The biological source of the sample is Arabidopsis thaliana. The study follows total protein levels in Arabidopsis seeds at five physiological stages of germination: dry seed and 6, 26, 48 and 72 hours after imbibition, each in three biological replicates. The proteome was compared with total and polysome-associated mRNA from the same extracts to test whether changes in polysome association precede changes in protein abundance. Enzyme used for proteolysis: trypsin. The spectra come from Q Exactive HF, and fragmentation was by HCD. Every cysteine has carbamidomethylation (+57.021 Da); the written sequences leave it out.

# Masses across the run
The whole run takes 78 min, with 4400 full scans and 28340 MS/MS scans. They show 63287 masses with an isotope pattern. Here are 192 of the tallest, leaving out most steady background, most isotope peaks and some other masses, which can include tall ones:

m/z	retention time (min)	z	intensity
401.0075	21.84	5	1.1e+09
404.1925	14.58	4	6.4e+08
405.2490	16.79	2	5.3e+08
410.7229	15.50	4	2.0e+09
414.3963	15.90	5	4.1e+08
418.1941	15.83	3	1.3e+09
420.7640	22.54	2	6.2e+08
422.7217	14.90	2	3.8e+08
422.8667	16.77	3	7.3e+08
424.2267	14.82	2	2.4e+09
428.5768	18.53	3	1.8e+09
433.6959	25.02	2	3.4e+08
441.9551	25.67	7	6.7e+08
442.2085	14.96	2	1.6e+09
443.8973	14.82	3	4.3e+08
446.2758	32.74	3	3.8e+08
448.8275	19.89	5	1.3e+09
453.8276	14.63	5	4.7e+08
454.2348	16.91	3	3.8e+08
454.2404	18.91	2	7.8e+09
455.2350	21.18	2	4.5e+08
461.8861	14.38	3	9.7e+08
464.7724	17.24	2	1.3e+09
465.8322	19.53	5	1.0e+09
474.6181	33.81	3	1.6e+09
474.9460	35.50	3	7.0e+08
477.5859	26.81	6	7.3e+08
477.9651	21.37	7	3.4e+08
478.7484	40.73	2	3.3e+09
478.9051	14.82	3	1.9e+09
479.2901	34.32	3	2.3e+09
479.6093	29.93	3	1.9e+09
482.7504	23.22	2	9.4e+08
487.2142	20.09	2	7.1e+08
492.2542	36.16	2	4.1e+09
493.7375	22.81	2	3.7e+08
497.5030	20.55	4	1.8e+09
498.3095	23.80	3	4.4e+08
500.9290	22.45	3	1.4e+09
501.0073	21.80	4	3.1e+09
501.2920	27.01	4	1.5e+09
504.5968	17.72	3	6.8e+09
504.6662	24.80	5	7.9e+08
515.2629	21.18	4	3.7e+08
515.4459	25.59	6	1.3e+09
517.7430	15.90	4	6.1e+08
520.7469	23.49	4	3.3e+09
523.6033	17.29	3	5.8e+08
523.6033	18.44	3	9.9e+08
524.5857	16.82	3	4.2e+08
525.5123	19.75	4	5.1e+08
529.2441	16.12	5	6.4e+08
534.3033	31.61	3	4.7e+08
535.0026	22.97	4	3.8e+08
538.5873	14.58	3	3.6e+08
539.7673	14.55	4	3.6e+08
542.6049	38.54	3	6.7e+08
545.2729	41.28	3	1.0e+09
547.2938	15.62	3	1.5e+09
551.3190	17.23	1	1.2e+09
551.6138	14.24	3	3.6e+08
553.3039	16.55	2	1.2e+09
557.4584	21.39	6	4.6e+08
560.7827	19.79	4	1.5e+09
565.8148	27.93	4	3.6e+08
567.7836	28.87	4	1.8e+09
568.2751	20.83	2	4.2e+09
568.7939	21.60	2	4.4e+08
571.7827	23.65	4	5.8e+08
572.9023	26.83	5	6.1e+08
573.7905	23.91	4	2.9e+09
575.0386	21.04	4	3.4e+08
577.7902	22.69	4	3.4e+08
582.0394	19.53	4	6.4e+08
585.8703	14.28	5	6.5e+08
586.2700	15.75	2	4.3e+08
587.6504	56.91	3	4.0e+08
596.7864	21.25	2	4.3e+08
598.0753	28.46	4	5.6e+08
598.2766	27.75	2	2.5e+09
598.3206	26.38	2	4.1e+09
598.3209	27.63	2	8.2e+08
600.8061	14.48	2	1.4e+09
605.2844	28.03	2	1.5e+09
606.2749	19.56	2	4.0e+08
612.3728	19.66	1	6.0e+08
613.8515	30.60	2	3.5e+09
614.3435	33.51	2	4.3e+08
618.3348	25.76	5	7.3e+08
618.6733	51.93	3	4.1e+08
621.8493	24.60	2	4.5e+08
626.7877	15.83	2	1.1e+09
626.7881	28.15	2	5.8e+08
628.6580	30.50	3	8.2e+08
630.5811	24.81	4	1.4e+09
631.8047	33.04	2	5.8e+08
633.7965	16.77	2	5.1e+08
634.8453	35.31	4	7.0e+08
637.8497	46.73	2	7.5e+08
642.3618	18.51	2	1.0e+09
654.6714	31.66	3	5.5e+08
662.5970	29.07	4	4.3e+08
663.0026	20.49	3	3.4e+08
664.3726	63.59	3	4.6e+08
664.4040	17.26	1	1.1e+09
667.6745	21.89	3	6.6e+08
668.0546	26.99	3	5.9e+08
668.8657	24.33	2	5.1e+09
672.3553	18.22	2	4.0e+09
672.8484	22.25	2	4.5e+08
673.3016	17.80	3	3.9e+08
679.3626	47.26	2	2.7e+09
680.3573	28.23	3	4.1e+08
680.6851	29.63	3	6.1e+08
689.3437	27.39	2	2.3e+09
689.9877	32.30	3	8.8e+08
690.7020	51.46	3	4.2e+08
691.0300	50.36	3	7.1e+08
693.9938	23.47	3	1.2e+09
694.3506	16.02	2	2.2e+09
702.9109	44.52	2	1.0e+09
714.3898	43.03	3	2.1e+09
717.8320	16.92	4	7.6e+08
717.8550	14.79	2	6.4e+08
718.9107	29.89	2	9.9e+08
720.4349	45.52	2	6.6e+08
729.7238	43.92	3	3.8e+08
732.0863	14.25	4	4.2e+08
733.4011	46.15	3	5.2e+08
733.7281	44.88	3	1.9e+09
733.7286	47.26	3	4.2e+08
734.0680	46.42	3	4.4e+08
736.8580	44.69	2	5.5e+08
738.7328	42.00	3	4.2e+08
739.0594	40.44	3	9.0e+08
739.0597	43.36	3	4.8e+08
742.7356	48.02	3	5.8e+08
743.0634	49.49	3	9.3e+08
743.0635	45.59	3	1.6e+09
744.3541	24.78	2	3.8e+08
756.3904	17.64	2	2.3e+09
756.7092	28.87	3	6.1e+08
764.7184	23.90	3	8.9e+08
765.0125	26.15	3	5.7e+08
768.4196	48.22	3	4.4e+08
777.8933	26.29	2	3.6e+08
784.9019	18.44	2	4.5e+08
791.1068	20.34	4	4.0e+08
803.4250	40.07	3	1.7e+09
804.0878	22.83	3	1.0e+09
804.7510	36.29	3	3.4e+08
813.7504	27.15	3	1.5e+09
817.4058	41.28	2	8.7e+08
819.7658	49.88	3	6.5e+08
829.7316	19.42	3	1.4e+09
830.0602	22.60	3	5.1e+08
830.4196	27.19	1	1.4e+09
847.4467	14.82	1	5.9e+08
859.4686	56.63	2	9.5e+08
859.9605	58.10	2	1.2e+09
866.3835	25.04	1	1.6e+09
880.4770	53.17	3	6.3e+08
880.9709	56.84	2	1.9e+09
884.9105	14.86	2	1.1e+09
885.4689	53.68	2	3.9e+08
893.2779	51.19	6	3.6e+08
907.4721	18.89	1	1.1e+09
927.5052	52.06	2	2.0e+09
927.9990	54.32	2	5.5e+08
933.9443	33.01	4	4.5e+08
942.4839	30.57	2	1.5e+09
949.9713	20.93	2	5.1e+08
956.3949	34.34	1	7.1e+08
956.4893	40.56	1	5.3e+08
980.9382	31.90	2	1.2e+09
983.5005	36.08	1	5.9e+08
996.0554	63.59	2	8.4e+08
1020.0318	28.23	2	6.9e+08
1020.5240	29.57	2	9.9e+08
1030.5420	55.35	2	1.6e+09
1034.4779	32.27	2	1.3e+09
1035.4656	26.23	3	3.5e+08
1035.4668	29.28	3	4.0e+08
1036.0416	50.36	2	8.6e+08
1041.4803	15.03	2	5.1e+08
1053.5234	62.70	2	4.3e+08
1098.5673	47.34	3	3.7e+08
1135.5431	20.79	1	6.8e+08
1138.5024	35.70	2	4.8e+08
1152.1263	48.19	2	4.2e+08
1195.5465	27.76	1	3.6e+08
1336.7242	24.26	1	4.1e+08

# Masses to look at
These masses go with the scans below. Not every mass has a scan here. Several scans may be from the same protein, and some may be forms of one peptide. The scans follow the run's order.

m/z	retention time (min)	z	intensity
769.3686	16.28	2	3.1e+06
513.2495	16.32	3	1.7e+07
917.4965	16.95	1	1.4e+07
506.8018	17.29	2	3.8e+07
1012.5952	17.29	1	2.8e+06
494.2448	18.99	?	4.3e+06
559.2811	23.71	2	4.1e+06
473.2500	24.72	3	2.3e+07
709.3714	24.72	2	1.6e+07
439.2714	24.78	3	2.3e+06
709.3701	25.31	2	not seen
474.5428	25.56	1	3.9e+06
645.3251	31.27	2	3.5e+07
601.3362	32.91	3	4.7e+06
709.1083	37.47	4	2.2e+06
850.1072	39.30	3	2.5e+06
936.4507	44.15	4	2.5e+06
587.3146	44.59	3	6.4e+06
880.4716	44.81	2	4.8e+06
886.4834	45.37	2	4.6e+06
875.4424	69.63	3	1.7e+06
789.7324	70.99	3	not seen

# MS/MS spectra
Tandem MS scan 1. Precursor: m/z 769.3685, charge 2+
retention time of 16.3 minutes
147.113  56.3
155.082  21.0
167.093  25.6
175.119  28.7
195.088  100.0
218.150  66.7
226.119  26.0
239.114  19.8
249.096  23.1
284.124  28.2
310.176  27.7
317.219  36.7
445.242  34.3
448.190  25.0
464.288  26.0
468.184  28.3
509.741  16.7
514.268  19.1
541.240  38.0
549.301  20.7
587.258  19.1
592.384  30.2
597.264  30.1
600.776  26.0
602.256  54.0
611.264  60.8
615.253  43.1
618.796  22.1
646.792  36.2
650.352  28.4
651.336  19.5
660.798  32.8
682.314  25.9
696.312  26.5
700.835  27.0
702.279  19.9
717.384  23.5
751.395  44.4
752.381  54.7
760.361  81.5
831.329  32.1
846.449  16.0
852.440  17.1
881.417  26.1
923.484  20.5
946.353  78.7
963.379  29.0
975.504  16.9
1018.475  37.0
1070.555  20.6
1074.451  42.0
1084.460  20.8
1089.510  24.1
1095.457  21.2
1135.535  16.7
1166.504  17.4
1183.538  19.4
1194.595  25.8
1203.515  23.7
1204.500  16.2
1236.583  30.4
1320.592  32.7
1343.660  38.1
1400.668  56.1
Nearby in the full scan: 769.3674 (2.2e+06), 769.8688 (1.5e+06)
Ion assignments: 147.113 [y1 +K], 218.150 [y2 +A], 317.219 [y3 +V], 464.288 [y4 +F], 592.384 [y5 +K], 923.484 [y8 +SED], 1070.555 [y9 +F], 1343.660 [y12 +GSE], 1400.668 [y13 +G], 700.835 [y13 2+], 195.088 [b2 +HG], 468.184 [b5 +GSE], 615.253 [b6 +F], 702.279 [b7 +S], 831.329 [b8 +E], 946.353 [b9 +D], 1074.451 [b10 +K], 611.264 [b11 2+ +F], 1320.592 [b12 +V], 660.798 [b12 2+], 696.312 [b13 2+ +A], 1203.515 [b11-H2O], 1204.500 [b11-NH3], 602.256 [b11-H2O 2+], 167.093 [a2], 587.258 [a6], 760.361 [parent-H2O 2+]
Suggested sequence: HGGSEFSEDKFVAK - 0.99

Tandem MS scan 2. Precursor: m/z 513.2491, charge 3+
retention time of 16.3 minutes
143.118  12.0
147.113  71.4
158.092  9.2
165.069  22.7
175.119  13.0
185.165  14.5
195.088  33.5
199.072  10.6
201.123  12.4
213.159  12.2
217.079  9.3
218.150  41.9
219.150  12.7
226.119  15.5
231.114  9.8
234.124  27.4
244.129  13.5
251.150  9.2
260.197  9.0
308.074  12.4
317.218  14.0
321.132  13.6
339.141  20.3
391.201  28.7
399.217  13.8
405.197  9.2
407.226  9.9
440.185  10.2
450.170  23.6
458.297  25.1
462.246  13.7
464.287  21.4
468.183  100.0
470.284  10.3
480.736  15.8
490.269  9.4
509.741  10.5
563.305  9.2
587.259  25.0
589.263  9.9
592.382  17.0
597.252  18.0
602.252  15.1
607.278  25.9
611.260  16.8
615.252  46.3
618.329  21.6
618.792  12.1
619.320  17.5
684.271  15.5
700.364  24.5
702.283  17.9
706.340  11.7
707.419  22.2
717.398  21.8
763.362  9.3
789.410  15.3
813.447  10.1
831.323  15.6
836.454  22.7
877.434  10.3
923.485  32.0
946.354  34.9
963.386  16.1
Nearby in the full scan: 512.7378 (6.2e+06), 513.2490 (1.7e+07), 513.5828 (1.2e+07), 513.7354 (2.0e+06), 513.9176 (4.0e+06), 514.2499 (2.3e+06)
The same neutral mass as scan 1, in a different charge state and at about the same time. Recurring here: scan 1's b9, b11 2+, y1, y2, y3, y4, y5 and y8.
Ion assignments: 147.113 [y1 +K], 218.150 [y2 +A], 317.218 [y3 +V], 464.287 [y4 +F], 592.382 [y5 +K], 836.454 [y7 +ED], 923.485 [y8 +S], 462.246 [y8 2+], 195.088 [b2 +HG], 339.141 [b4 +GS], 468.183 [b5 +E], 615.252 [b6 +F], 702.283 [b7 +S], 831.323 [b8 +E], 946.354 [b9 +D], 611.260 [b11 2+ +KF], 201.123 [y2-NH3], 321.132 [b4-H2O], 450.170 [b5-H2O], 684.271 [b7-H2O], 602.252 [b11-H2O 2+], 587.259 [a6], 244.129 [int DK], 391.201 [int DKF], 490.269 [int DKFV]
Suggested sequence: HGGSEFSEDKFVAK - 0.99

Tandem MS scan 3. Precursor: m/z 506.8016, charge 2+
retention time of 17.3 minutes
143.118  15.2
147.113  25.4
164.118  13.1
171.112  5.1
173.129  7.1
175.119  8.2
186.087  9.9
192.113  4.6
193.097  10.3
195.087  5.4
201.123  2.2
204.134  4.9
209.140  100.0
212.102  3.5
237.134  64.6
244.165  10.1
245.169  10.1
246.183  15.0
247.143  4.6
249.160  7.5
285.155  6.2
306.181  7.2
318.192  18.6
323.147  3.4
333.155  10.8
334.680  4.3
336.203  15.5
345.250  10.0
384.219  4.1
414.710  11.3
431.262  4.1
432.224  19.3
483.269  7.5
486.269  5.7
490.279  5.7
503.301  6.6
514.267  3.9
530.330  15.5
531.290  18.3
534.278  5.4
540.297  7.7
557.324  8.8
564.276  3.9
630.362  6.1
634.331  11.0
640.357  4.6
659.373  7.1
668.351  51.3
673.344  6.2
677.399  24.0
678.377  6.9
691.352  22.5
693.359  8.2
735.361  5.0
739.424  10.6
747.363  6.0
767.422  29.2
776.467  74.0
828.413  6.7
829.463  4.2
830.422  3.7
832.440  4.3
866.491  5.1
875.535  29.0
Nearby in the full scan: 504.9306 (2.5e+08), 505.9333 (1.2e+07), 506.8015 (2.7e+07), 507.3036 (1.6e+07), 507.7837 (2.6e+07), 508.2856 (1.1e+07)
Ion assignments: 147.113 [y1 +K], 246.183 [y2 +V], 345.250 [y3 +V], 530.330 [y5 +GQ], 677.399 [y6 +F], 776.467 [y7 +V], 875.535 [y8 +V], 237.134 [b2 +HV], 336.203 [b3 +V], 483.269 [b4 +F], 540.297 [b5 +G], 668.351 [b6 +Q], 334.680 [b6 2+], 767.422 [b7 +V], 866.491 [b8 +V], 318.192 [b3-H2O], 209.140 [a2], 640.357 [a6], 739.424 [a7], 186.087 [int GQ], 247.143 [int VF], 285.155 [int GQV], 333.155 [int FGQ], 432.224 [int VFGQ]
Suggested sequence: HVVFGQVVK - 0.99

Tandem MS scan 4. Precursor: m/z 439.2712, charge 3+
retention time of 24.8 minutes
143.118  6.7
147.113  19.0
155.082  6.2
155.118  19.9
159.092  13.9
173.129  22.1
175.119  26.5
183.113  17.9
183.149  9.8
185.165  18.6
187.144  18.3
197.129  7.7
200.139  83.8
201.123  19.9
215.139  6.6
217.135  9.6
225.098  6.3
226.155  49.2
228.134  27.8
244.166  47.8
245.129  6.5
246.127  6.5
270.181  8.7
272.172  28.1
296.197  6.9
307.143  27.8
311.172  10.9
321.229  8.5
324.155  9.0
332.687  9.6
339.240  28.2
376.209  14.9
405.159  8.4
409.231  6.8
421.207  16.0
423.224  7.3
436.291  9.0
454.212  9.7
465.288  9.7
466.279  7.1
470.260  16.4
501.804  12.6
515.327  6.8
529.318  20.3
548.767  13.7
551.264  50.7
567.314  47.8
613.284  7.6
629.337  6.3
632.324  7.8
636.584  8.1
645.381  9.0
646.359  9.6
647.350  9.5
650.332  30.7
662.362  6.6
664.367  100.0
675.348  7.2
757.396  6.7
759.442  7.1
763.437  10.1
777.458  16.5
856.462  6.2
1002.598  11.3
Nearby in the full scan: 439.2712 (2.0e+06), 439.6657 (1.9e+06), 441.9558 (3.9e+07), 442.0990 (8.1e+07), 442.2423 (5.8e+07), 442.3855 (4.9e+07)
Ion assignments: 147.113 [y1 +K], 244.166 [y2 +P], 470.260 [y4 +PE], 567.314 [y5 +P], 664.367 [y6 +P], 332.687 [y6 2+], 777.458 [y7 +L], 1002.598 [y9 +PK], 501.804 [y9 2+], 201.123 [b2 +VT], 270.181 [b5 2+ +IPK], 226.155 [y2-H2O], 646.359 [y6-H2O], 759.442 [y7-H2O], 183.113 [b2-H2O], 296.197 [b3-H2O], 173.129 [a2], 324.155 [int PPE], 339.240 [int IPK], 421.207 [int PPPE], 436.291 [int PKLP]
Suggested sequence: VTIPKLPPPEPK - 0.99

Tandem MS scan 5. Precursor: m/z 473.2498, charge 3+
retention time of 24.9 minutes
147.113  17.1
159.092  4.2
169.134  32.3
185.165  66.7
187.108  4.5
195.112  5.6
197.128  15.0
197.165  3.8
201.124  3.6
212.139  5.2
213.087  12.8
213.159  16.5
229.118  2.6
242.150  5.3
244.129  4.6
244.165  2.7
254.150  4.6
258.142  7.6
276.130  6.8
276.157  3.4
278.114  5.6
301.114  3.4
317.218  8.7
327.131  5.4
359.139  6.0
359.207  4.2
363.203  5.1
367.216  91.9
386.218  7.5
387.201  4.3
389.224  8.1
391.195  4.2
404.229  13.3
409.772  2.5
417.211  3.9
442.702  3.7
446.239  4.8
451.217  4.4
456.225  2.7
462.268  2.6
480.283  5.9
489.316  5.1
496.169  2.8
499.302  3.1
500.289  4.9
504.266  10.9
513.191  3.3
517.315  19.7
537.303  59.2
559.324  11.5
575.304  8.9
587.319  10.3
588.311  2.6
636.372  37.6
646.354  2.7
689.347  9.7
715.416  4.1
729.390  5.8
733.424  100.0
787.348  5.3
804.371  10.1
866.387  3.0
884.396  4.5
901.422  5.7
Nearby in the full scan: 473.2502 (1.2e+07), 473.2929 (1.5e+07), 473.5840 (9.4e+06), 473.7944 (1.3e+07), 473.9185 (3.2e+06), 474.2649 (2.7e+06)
Ion assignments: 147.113 [y1 +K], 276.157 [y2 +E], 504.266 [y4 +DL], 575.304 [y5 +A], 689.347 [y6 +N], 804.371 [y7 +D], 901.422 [y8 +P], 451.217 [y8 2+], 404.229 [b3 +KFQ], 517.315 [b4 +L], 729.390 [b6 +PD], 258.142 [y2-H2O], 787.348 [y7-NH3], 884.396 [y8-NH3], 442.702 [y8-NH3 2+], 386.218 [b3-H2O], 387.201 [b3-NH3], 499.302 [b4-H2O], 500.289 [b4-NH3], 489.316 [a4]
Suggested sequence: KFQLPDNADLEK - 0.99

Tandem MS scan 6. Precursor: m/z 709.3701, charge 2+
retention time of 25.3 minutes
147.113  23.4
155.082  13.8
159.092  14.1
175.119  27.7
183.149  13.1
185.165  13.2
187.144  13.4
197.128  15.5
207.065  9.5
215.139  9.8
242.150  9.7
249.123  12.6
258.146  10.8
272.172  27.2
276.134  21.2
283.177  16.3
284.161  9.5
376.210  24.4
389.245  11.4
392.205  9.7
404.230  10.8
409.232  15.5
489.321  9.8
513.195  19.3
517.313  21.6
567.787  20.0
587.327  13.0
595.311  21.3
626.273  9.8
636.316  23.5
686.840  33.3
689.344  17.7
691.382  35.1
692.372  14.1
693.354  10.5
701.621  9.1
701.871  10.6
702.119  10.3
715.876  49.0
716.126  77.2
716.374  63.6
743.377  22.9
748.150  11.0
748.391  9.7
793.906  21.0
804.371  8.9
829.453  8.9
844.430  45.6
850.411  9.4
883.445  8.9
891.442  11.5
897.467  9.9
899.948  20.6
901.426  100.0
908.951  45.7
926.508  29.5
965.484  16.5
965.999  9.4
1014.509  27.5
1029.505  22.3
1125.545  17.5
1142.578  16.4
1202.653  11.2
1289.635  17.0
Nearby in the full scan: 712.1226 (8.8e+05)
Same neutral mass as scan 5, in a different charge state and at about the same time. The peaks in common include that scan's b3, b4, y1, y6, y7 and y8.
Ion assignments: 147.113 [y1 +K], 689.344 [y6], 804.371 [y7 +D], 901.426 [y8 +P], 1014.509 [y9 +L], 1289.635 [y11 +FQ], 404.230 [b3 +KFQ], 517.313 [b4 +L], 1029.505 [b9], 1142.578 [b10 +L], 636.316 [b11 2+ +E], 258.146 [y2-H2O], 1125.545 [b10-NH3], 489.321 [a4], 513.195 [int PDNAD], 626.273 [int PDNADL]
Suggested sequence: KFQLPDNADLEK - 0.99

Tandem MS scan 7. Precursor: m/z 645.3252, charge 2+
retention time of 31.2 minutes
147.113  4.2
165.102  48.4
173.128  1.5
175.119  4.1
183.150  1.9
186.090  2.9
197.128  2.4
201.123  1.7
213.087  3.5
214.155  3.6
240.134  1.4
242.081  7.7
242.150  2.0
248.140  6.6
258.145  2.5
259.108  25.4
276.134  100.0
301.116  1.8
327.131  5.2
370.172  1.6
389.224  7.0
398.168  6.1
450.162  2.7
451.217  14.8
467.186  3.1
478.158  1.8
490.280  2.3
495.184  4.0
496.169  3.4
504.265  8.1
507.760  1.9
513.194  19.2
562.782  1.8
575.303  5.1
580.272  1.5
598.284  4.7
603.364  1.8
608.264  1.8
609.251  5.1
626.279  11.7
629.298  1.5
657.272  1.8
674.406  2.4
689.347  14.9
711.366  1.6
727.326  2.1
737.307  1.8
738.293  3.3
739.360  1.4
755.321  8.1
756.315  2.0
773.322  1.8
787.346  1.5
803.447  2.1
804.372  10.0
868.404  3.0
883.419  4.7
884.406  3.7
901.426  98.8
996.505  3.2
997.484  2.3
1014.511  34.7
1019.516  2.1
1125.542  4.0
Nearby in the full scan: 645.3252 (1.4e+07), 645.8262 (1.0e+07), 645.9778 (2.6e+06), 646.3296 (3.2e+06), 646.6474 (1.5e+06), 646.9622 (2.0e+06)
Against scan 6, this peptide measures about 128.09 Da lighter. The peaks in common include scan 6's y1, y6, y7, y8 and y9. Moved by the same mass: that scan's b3 to 276.134 (b2 here).
Ion assignments: 147.113 [y1 +K], 504.265 [y4 +DLE], 575.303 [y5 +A], 689.347 [y6 +N], 804.372 [y7 +D], 901.426 [y8 +P], 451.217 [y8 2+], 1014.511 [y9 +L], 507.760 [y9 2+], 276.134 [b2 +FQ], 258.145 [y2-H2O], 787.346 [y7-NH3], 883.419 [y8-H2O], 884.406 [y8-NH3], 996.505 [y9-H2O], 997.484 [y9-NH3], 562.782 [y10-H2O 2+], 259.108 [b2-NH3], 248.140 [a2], 213.087 [int PD], 214.155 [int QL-CO], 242.150 [int QL], 301.116 [int DNA], 327.131 [int PDN], 398.168 [int PDNA], 513.194 [int PDNAD], 626.279 [int PDNADL]
Suggested sequence: FQLPDNADLEK - 0.99

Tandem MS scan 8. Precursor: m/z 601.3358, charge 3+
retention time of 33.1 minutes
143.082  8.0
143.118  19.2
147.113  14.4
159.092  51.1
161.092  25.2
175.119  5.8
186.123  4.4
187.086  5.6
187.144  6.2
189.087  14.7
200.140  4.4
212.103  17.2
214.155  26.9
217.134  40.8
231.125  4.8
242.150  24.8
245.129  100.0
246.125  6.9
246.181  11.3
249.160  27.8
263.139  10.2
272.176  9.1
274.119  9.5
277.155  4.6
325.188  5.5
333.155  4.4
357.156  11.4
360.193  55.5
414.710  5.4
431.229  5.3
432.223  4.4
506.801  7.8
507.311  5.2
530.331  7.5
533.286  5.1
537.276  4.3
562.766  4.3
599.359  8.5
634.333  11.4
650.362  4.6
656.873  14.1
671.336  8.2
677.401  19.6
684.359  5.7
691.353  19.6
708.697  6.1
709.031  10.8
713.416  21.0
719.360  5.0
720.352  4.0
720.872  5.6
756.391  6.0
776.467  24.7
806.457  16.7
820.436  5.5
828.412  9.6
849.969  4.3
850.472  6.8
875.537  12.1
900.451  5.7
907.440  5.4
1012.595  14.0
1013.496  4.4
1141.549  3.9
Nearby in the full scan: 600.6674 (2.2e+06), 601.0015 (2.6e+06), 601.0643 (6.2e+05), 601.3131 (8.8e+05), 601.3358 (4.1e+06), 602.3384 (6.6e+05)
Ion assignments: 147.113 [y1 +K], 246.181 [y2 +V], 530.331 [y5 +GQV], 677.401 [y6 +F], 776.467 [y7 +V], 875.537 [y8 +V], 1012.595 [y9 +H], 506.801 [y9 2+], 599.359 [y11 2+ +GK], 656.873 [y12 2+ +D], 713.416 [y13 2+ +L], 806.457 [y14 2+ +W], 849.969 [y15 2+ +S], 189.087 [b2 +TS], 357.156 [b3-H2O], 907.440 [b8-H2O], 161.092 [a2], 333.155 [int FGQ], 432.223 [int VFGQ], 159.092 [Imm-W], 850.472 [y15 2+ isotope]
Suggested sequence: TSWLDGKHVVFGQVVK via the M+2 peak - 0.99

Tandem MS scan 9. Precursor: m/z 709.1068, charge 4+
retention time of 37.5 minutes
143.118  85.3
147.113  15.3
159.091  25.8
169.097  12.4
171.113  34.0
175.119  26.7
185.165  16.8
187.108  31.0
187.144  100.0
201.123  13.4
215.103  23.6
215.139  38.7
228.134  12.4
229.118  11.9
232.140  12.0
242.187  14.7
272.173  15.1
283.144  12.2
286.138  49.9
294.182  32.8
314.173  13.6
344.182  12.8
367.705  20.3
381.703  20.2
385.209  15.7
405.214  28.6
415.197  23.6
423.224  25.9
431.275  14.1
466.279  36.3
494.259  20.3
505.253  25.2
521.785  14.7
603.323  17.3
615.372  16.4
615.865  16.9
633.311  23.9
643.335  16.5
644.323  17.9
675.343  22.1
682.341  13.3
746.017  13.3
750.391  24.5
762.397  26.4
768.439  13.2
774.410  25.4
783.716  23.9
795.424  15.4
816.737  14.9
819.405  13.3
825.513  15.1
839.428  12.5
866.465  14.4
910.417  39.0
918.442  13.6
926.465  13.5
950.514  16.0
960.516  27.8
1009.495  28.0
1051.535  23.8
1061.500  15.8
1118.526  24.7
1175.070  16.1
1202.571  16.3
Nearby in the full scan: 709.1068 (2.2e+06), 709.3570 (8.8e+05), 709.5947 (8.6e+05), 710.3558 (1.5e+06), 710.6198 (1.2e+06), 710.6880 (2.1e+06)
Ion assignments: 175.119 [y1 +R], 431.275 [y3 +KQ], 603.323 [y5 +GD], 750.391 [y6 +F], 910.417 [y7 +C], 1009.495 [y8 +V], 505.253 [y8 2+], 1061.500 [y18 2+], 1118.526 [y19 2+ +N], 746.017 [y19 3+], 1175.070 [y20 2+ +L], 783.716 [y20 3+], 816.737 [y21 3+ +V], 171.113 [b2 +GI], 286.138 [b3 +D], 385.209 [b4 +V], 143.118 [a2], 314.173 [int DVV]
Suggested sequence: GIDVVLNDESNRETPAIVCFGDKQR via the M+1 peak - 0.98

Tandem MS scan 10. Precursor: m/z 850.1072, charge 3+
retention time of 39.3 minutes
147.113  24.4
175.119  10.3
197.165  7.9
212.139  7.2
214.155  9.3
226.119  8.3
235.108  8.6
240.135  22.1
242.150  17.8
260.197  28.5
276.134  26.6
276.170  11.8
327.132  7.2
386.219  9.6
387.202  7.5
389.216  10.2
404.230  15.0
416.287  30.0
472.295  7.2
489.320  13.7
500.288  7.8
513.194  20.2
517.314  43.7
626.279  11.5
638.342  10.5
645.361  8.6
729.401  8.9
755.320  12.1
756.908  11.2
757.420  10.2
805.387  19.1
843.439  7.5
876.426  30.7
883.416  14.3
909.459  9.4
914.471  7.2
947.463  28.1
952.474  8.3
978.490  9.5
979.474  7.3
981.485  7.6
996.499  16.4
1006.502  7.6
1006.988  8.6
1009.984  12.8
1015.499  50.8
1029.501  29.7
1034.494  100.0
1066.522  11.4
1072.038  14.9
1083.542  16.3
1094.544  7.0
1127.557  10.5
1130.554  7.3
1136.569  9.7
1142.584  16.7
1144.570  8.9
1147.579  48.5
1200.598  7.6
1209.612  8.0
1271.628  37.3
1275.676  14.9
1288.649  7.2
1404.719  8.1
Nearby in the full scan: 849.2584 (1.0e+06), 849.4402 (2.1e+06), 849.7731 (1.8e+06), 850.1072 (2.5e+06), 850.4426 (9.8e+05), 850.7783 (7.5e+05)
Ion assignments: 147.113 [y1 +K], 260.197 [y2 +L], 416.287 [y4 +GV], 645.361 [y6 +ND], 805.387 [y7 +C], 876.426 [y8 +A], 947.463 [y9 +A], 1034.494 [y10 +S], 1147.579 [y11 +I], 1275.676 [y12 +K], 638.342 [y12 2+], 1404.719 [y13 +E], 909.459 [y17 2+], 1015.499 [y19 2+ +PD], 1072.038 [y20 2+ +L], 1209.612 [y22 2+ +FQ], 276.170 [b2 +KF], 404.230 [b3 +Q], 517.314 [b4 +L], 729.401 [b6 +PD], 843.439 [b7 +N], 914.471 [b8 +A], 1029.501 [b9 +D], 1142.584 [b10 +L], 1271.628 [b11 +E], 756.908 [b13 2+ +KI], 1200.598 [b22 2+], 1130.554 [y11-NH3], 1006.502 [y19-H2O 2+], 1006.988 [y19-NH3 2+], 1127.557 [y21-NH3 2+], 386.219 [b3-H2O], 387.202 [b3-NH3], 500.288 [b4-NH3], 489.320 [a4], 214.155 [int QL-CO], 242.150 [int QL], 276.134 [int FQ], 327.132 [int PDN], 389.216 [int FQL], 513.194 [int PDNAD], 626.279 [int PDNADL]
Suggested sequence: KFQLPDNADLEKISAACNDGVLK via the M+2 peak - 0.99

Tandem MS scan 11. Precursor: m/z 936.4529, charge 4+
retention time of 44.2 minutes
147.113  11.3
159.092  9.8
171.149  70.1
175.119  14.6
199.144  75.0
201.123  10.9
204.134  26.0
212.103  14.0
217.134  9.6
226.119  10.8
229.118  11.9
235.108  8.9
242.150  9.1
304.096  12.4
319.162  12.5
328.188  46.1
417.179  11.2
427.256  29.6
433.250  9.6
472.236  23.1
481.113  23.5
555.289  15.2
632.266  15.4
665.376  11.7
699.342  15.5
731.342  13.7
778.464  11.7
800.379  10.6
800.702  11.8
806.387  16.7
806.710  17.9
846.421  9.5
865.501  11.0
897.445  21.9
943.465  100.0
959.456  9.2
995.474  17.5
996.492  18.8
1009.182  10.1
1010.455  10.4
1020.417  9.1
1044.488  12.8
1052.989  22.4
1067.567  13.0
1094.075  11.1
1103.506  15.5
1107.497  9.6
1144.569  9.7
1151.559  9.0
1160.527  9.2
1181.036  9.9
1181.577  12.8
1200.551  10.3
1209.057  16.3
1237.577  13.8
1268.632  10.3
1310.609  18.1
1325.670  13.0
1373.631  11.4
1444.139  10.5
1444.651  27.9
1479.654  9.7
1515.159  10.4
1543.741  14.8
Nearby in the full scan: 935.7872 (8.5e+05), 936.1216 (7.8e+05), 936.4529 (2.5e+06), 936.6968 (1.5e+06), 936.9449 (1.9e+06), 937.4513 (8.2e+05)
Ion assignments: 147.113 [y1 +K], 204.134 [y2 +G], 319.162 [y3 +D], 1310.609 [y11], 995.474 [y17 2+], 1052.989 [y18 2+ +N[+0.9840]], 1103.506 [y19 2+ +T], 1160.527 [y20 2+ +N], 1209.057 [y21 2+ +P], 806.387 [y21 3+], 1237.577 [y22 2+ +G], 1373.631 [y25 2+ +ANS], 665.376 [b7], 778.464 [b8 +L], 865.501 [b9 +S], 433.250 [b9 2+], 1067.567 [b11 +MA], 1268.632 [b13 +NS], 1325.670 [b14 +G], 1044.488 [y18-NH3 2+], 1200.551 [y21-NH3 2+], 242.150 [int AGI], 159.092 [Imm-W]
Suggested sequence: KHTGAGILSMANSGPNTN[+0.9840]GSQFFICTDKTSWLDGK via the M+1 peak - 0.90

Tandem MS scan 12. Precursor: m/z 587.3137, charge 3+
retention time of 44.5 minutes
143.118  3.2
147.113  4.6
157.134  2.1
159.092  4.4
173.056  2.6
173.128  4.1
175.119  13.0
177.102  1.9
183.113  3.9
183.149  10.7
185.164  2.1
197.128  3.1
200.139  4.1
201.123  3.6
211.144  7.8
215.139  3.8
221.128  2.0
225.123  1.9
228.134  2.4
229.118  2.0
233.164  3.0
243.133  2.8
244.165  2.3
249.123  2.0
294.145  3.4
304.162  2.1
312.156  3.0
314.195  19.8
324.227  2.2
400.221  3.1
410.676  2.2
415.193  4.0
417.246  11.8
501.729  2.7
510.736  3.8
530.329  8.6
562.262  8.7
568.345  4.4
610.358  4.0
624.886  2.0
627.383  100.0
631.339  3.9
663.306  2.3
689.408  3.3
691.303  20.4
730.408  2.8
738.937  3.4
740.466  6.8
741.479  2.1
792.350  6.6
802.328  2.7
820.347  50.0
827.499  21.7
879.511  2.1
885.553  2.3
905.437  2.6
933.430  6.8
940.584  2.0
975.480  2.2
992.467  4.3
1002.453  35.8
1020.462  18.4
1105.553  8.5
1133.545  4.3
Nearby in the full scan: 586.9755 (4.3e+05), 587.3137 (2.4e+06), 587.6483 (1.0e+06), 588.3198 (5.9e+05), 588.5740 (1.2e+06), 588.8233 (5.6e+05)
Ion assignments: 175.119 [y1 +R], 304.162 [y2 +E], 417.246 [y3 +L], 530.329 [y4 +I], 627.383 [y5 +P], 314.195 [y5 2+], 740.466 [y6 +I], 827.499 [y7 +S], 940.584 [y8 +I], 415.193 [b3 +REE], 562.262 [b4 +F], 691.303 [b5 +E], 820.347 [b6 +E], 410.676 [b6 2+], 933.430 [b7 +I], 1020.462 [b8 +S], 510.736 [b8 2+], 1133.545 [b9 +I], 400.221 [y3-NH3], 610.358 [y5-NH3], 1002.453 [b8-H2O], 501.729 [b8-H2O 2+], 663.306 [a5], 792.350 [a6], 905.437 [a7], 992.467 [a8], 1105.553 [a9], 173.128 [int IS-CO], 183.113 [int IS-H2O], 183.149 [int IP-CO], 201.123 [int IS], 211.144 [int IP], 215.139 [int EI-CO], 225.123 [int EI-H2O], 243.133 [int EI], 324.227 [int IPI]
Suggested sequence: REEFEEISIPILER - 0.99

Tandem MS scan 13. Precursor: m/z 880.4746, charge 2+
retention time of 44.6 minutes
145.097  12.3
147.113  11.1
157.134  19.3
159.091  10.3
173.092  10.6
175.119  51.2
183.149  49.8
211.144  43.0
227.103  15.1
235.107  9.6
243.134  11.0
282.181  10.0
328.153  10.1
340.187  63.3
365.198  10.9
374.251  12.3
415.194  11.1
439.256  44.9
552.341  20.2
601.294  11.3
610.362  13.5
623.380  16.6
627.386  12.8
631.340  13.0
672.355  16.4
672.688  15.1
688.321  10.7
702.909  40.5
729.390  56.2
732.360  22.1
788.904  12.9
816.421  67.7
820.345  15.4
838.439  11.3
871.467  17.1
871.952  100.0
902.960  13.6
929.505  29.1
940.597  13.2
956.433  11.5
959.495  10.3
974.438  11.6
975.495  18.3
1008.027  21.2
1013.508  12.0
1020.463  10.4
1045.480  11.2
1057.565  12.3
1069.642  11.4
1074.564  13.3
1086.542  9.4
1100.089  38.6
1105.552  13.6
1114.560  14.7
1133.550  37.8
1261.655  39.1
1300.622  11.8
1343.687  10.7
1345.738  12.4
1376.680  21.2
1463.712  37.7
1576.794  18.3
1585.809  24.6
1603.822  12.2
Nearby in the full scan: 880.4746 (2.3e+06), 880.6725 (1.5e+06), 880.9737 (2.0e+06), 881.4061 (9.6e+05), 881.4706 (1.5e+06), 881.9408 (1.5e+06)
Same neutral mass as scan 12, at another charge and at about the same time. The peaks in common include scan 12's b3, b6, b8, b9, y1 and y5.
Ion assignments: 175.119 [y1 +R], 627.386 [y5], 1345.738 [y11], 1603.822 [y13 +EE], 415.194 [b3 +REE], 820.345 [b6 +FEE], 1020.463 [b8 +IS], 1133.550 [b9 +I], 1343.687 [b11 +PI], 1585.809 [b13 +LE], 610.362 [y5-NH3], 1105.552 [a9], 871.467 [parent-H2O 2+], 871.952 [parent-NH3 2+]
Suggested sequence: REEFEEISIPILER - 0.90

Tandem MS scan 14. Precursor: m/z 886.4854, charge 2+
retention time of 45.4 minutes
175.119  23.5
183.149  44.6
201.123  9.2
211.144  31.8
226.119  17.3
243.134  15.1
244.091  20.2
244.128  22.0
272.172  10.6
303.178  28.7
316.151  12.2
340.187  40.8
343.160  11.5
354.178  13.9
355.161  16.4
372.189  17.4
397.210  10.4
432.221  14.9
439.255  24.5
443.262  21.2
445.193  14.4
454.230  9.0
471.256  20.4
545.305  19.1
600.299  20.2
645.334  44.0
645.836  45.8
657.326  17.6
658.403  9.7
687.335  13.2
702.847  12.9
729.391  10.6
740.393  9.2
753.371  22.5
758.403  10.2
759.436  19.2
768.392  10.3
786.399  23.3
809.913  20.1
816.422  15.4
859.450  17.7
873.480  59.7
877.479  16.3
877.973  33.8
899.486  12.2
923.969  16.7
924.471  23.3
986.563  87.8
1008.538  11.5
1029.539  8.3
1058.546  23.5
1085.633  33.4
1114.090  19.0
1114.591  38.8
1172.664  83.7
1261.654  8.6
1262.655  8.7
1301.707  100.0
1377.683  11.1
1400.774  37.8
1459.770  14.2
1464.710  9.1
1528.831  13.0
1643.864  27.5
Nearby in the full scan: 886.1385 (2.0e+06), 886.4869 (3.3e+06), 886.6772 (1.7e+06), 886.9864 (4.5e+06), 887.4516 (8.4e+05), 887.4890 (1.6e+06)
Ion assignments: 175.119 [y1 +R], 303.178 [y3 +GA], 432.221 [y4 +E], 545.305 [y5 +I], 759.436 [y7 +TI], 873.480 [y8 +N], 986.563 [y9 +I], 1085.633 [y10 +V], 1172.664 [y11 +S], 1301.707 [y12 +E], 1400.774 [y13 +V], 1528.831 [y14 +Q], 1643.864 [y15 +D], 244.128 [b2 +KD], 372.189 [b3 +Q], 471.256 [b4 +V], 600.299 [b5 +E], 687.335 [b6 +S], 786.399 [b7 +V], 899.486 [b8 +I], 226.119 [b2-H2O], 354.178 [b3-H2O], 355.161 [b3-NH3], 454.230 [b4-NH3], 768.392 [b7-H2O], 443.262 [a4], 758.403 [a7], 877.479 [parent-H2O 2+], 877.973 [parent-NH3 2+], 243.134 [int IE], 244.091 [int DQ], 316.151 [int VES], 343.160 [int DQV]
Suggested sequence: KDQVESVINTIIEGAR - 0.99

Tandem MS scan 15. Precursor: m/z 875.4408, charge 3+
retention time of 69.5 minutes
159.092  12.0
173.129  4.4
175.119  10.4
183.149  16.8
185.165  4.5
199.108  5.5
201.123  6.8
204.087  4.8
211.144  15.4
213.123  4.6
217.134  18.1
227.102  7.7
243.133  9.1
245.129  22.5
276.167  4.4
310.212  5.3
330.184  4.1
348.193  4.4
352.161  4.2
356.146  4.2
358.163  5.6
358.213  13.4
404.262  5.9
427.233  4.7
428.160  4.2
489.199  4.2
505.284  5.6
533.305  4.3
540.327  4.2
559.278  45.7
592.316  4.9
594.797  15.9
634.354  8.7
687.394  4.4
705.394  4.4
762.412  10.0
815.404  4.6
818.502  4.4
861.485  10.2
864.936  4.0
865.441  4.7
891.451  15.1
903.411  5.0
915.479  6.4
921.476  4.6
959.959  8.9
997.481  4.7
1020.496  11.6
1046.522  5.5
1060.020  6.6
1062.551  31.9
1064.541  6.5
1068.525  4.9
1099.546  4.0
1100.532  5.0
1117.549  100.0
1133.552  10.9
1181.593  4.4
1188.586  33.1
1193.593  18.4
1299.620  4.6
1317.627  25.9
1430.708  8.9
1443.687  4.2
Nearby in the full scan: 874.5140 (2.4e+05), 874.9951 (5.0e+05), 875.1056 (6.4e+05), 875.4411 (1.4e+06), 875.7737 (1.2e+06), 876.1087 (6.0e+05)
Ion assignments: 175.119 [y1 +R], 276.167 [y2 +T], 404.262 [y3 +K], 533.305 [y4 +E], 634.354 [y5 +T], 762.412 [y6 +Q], 891.451 [y7 +E], 1020.496 [y8 +E], 1117.549 [y9 +P], 559.278 [y9 2+], 1188.586 [y10 +A], 594.797 [y10 2+], 1317.627 [y11 +E], 1430.708 [y12 +L], 903.411 [y15 2+ +EDM], 959.959 [y16 2+ +L], 1060.020 [y18 2+ +SI], 1133.552 [y19 2+ +F], 245.129 [b2 +FP], 358.213 [b3 +I], 505.284 [b4 +F], 592.316 [b5 +S], 705.394 [b6 +I], 1062.551 [b9 +LED], 1193.593 [b10 +M], 1099.546 [y9-H2O], 1100.532 [y9-NH3], 1299.620 [y11-H2O], 687.394 [b6-H2O], 217.134 [a2], 173.129 [int SI-CO], 183.149 [int PI-CO], 199.108 [int PE-CO], 201.123 [int SI], 211.144 [int PI], 227.102 [int PE], 243.133 [int LE], 330.184 [int IFS-H2O], 348.193 [int IFS], 356.146 [int PEE], 358.163 [int LED], 489.199 [int LEDM]
Suggested sequence: FPIFSILEDMLEAPEEQTEKTR via the M+1 peak - 0.99

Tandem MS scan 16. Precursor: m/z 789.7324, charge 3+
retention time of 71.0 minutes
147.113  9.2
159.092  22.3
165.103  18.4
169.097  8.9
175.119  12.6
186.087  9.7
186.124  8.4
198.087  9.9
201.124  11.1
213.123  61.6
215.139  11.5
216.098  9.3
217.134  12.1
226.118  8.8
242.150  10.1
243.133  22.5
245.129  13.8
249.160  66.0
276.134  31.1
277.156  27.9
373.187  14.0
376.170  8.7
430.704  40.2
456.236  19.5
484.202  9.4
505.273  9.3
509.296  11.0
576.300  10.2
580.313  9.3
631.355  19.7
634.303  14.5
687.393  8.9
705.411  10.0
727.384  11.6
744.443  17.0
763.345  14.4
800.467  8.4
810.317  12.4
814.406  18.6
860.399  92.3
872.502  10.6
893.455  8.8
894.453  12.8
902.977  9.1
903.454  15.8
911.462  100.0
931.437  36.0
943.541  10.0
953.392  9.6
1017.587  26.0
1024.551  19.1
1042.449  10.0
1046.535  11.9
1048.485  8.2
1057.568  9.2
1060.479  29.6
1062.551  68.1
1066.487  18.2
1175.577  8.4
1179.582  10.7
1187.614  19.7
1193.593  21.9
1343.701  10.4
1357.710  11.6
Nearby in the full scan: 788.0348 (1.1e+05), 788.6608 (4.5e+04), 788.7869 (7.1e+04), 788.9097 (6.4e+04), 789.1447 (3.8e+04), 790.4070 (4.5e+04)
Ion assignments: 147.113 [y1 +K], 634.303 [y5], 763.345 [y6 +E], 860.399 [y7 +P], 430.704 [y7 2+], 931.437 [y8 +A], 1060.479 [y9 +E], 245.129 [b2 +FP], 1062.551 [b9], 1193.593 [b10 +M], 687.393 [b6-H2O], 800.467 [b7-H2O], 1175.577 [b10-H2O], 217.134 [a2], 484.202 [int PEEQ]
Suggested sequence: FPIFSILEDMLEAPEEQTEK via the M+1 peak - 0.90

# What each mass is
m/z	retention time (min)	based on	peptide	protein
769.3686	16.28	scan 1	HGGSEFSEDKFVAK	GLB1
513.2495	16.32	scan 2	HGGSEFSEDKFVAK	GLB1
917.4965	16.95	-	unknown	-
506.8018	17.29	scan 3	HVVFGQVVK	CYP18-4
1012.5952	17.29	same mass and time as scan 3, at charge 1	HVVFGQVVK	CYP18-4
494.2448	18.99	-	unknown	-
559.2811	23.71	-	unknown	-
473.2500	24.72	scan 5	KFQLPDNADLEK	HSP17.7
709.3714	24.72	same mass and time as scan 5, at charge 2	KFQLPDNADLEK	HSP17.7
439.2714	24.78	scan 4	VTIPKLPPPEPK	HSP17.7
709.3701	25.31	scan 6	KFQLPDNADLEK	HSP17.7
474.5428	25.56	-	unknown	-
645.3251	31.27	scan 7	FQLPDNADLEK	HSP17.7
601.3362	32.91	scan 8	TSWLDGKHVVFGQVVK via the M+2 peak	CYP18-4
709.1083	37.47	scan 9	GIDVVLNDESNRETPAIVCFGDKQR via the M+1 peak	HSP70-14 (or a close relative)
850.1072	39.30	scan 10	KFQLPDNADLEKISAACNDGVLK via the M+2 peak	HSP17.7
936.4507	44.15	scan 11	KHTGAGILSMANSGPNTN[+0.9840]GSQFFICTDKTSWLDGK via the M+1 peak	CYP18-4
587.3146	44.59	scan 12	REEFEEISIPILER	HSP70-14 (or a close relative)
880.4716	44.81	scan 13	REEFEEISIPILER	HSP70-14 (or a close relative)
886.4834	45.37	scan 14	KDQVESVINTIIEGAR	GLB1
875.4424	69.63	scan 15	FPIFSILEDMLEAPEEQTEKTR via the M+1 peak	HSP17.7
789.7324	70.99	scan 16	FPIFSILEDMLEAPEEQTEK via the M+1 peak	HSP17.7

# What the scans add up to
- Scans 1, 2 and 14: 2 peptides of Nitrogen regulatory protein P-II homolog (GLB1, Q9ZST4). These scans cover residues 119-132 and 141-156 of its 196 residues.
- Scans 3, 8 and 11: 3 peptides of Peptidyl-prolyl cis-trans isomerase CYP18-4 (CYP18-4, Q42406). These scans cover residues 98-141 of its 172 residues.
- Scans 4, 5, 6, 7, 10, 15 and 16: 6 peptides of 17.7 kDa class II heat shock protein (HSP17.7, O81822). These scans cover residues 8-29 and 112-146 of its 156 residues.
- Scans 9, 12 and 13: 2 peptides of Heat shock 70 kDa protein 14 (HSP70-14, Q9S7C0). These scans cover residues 22-46 and 300-313 of its 831 residues. Each could also come from a close relative.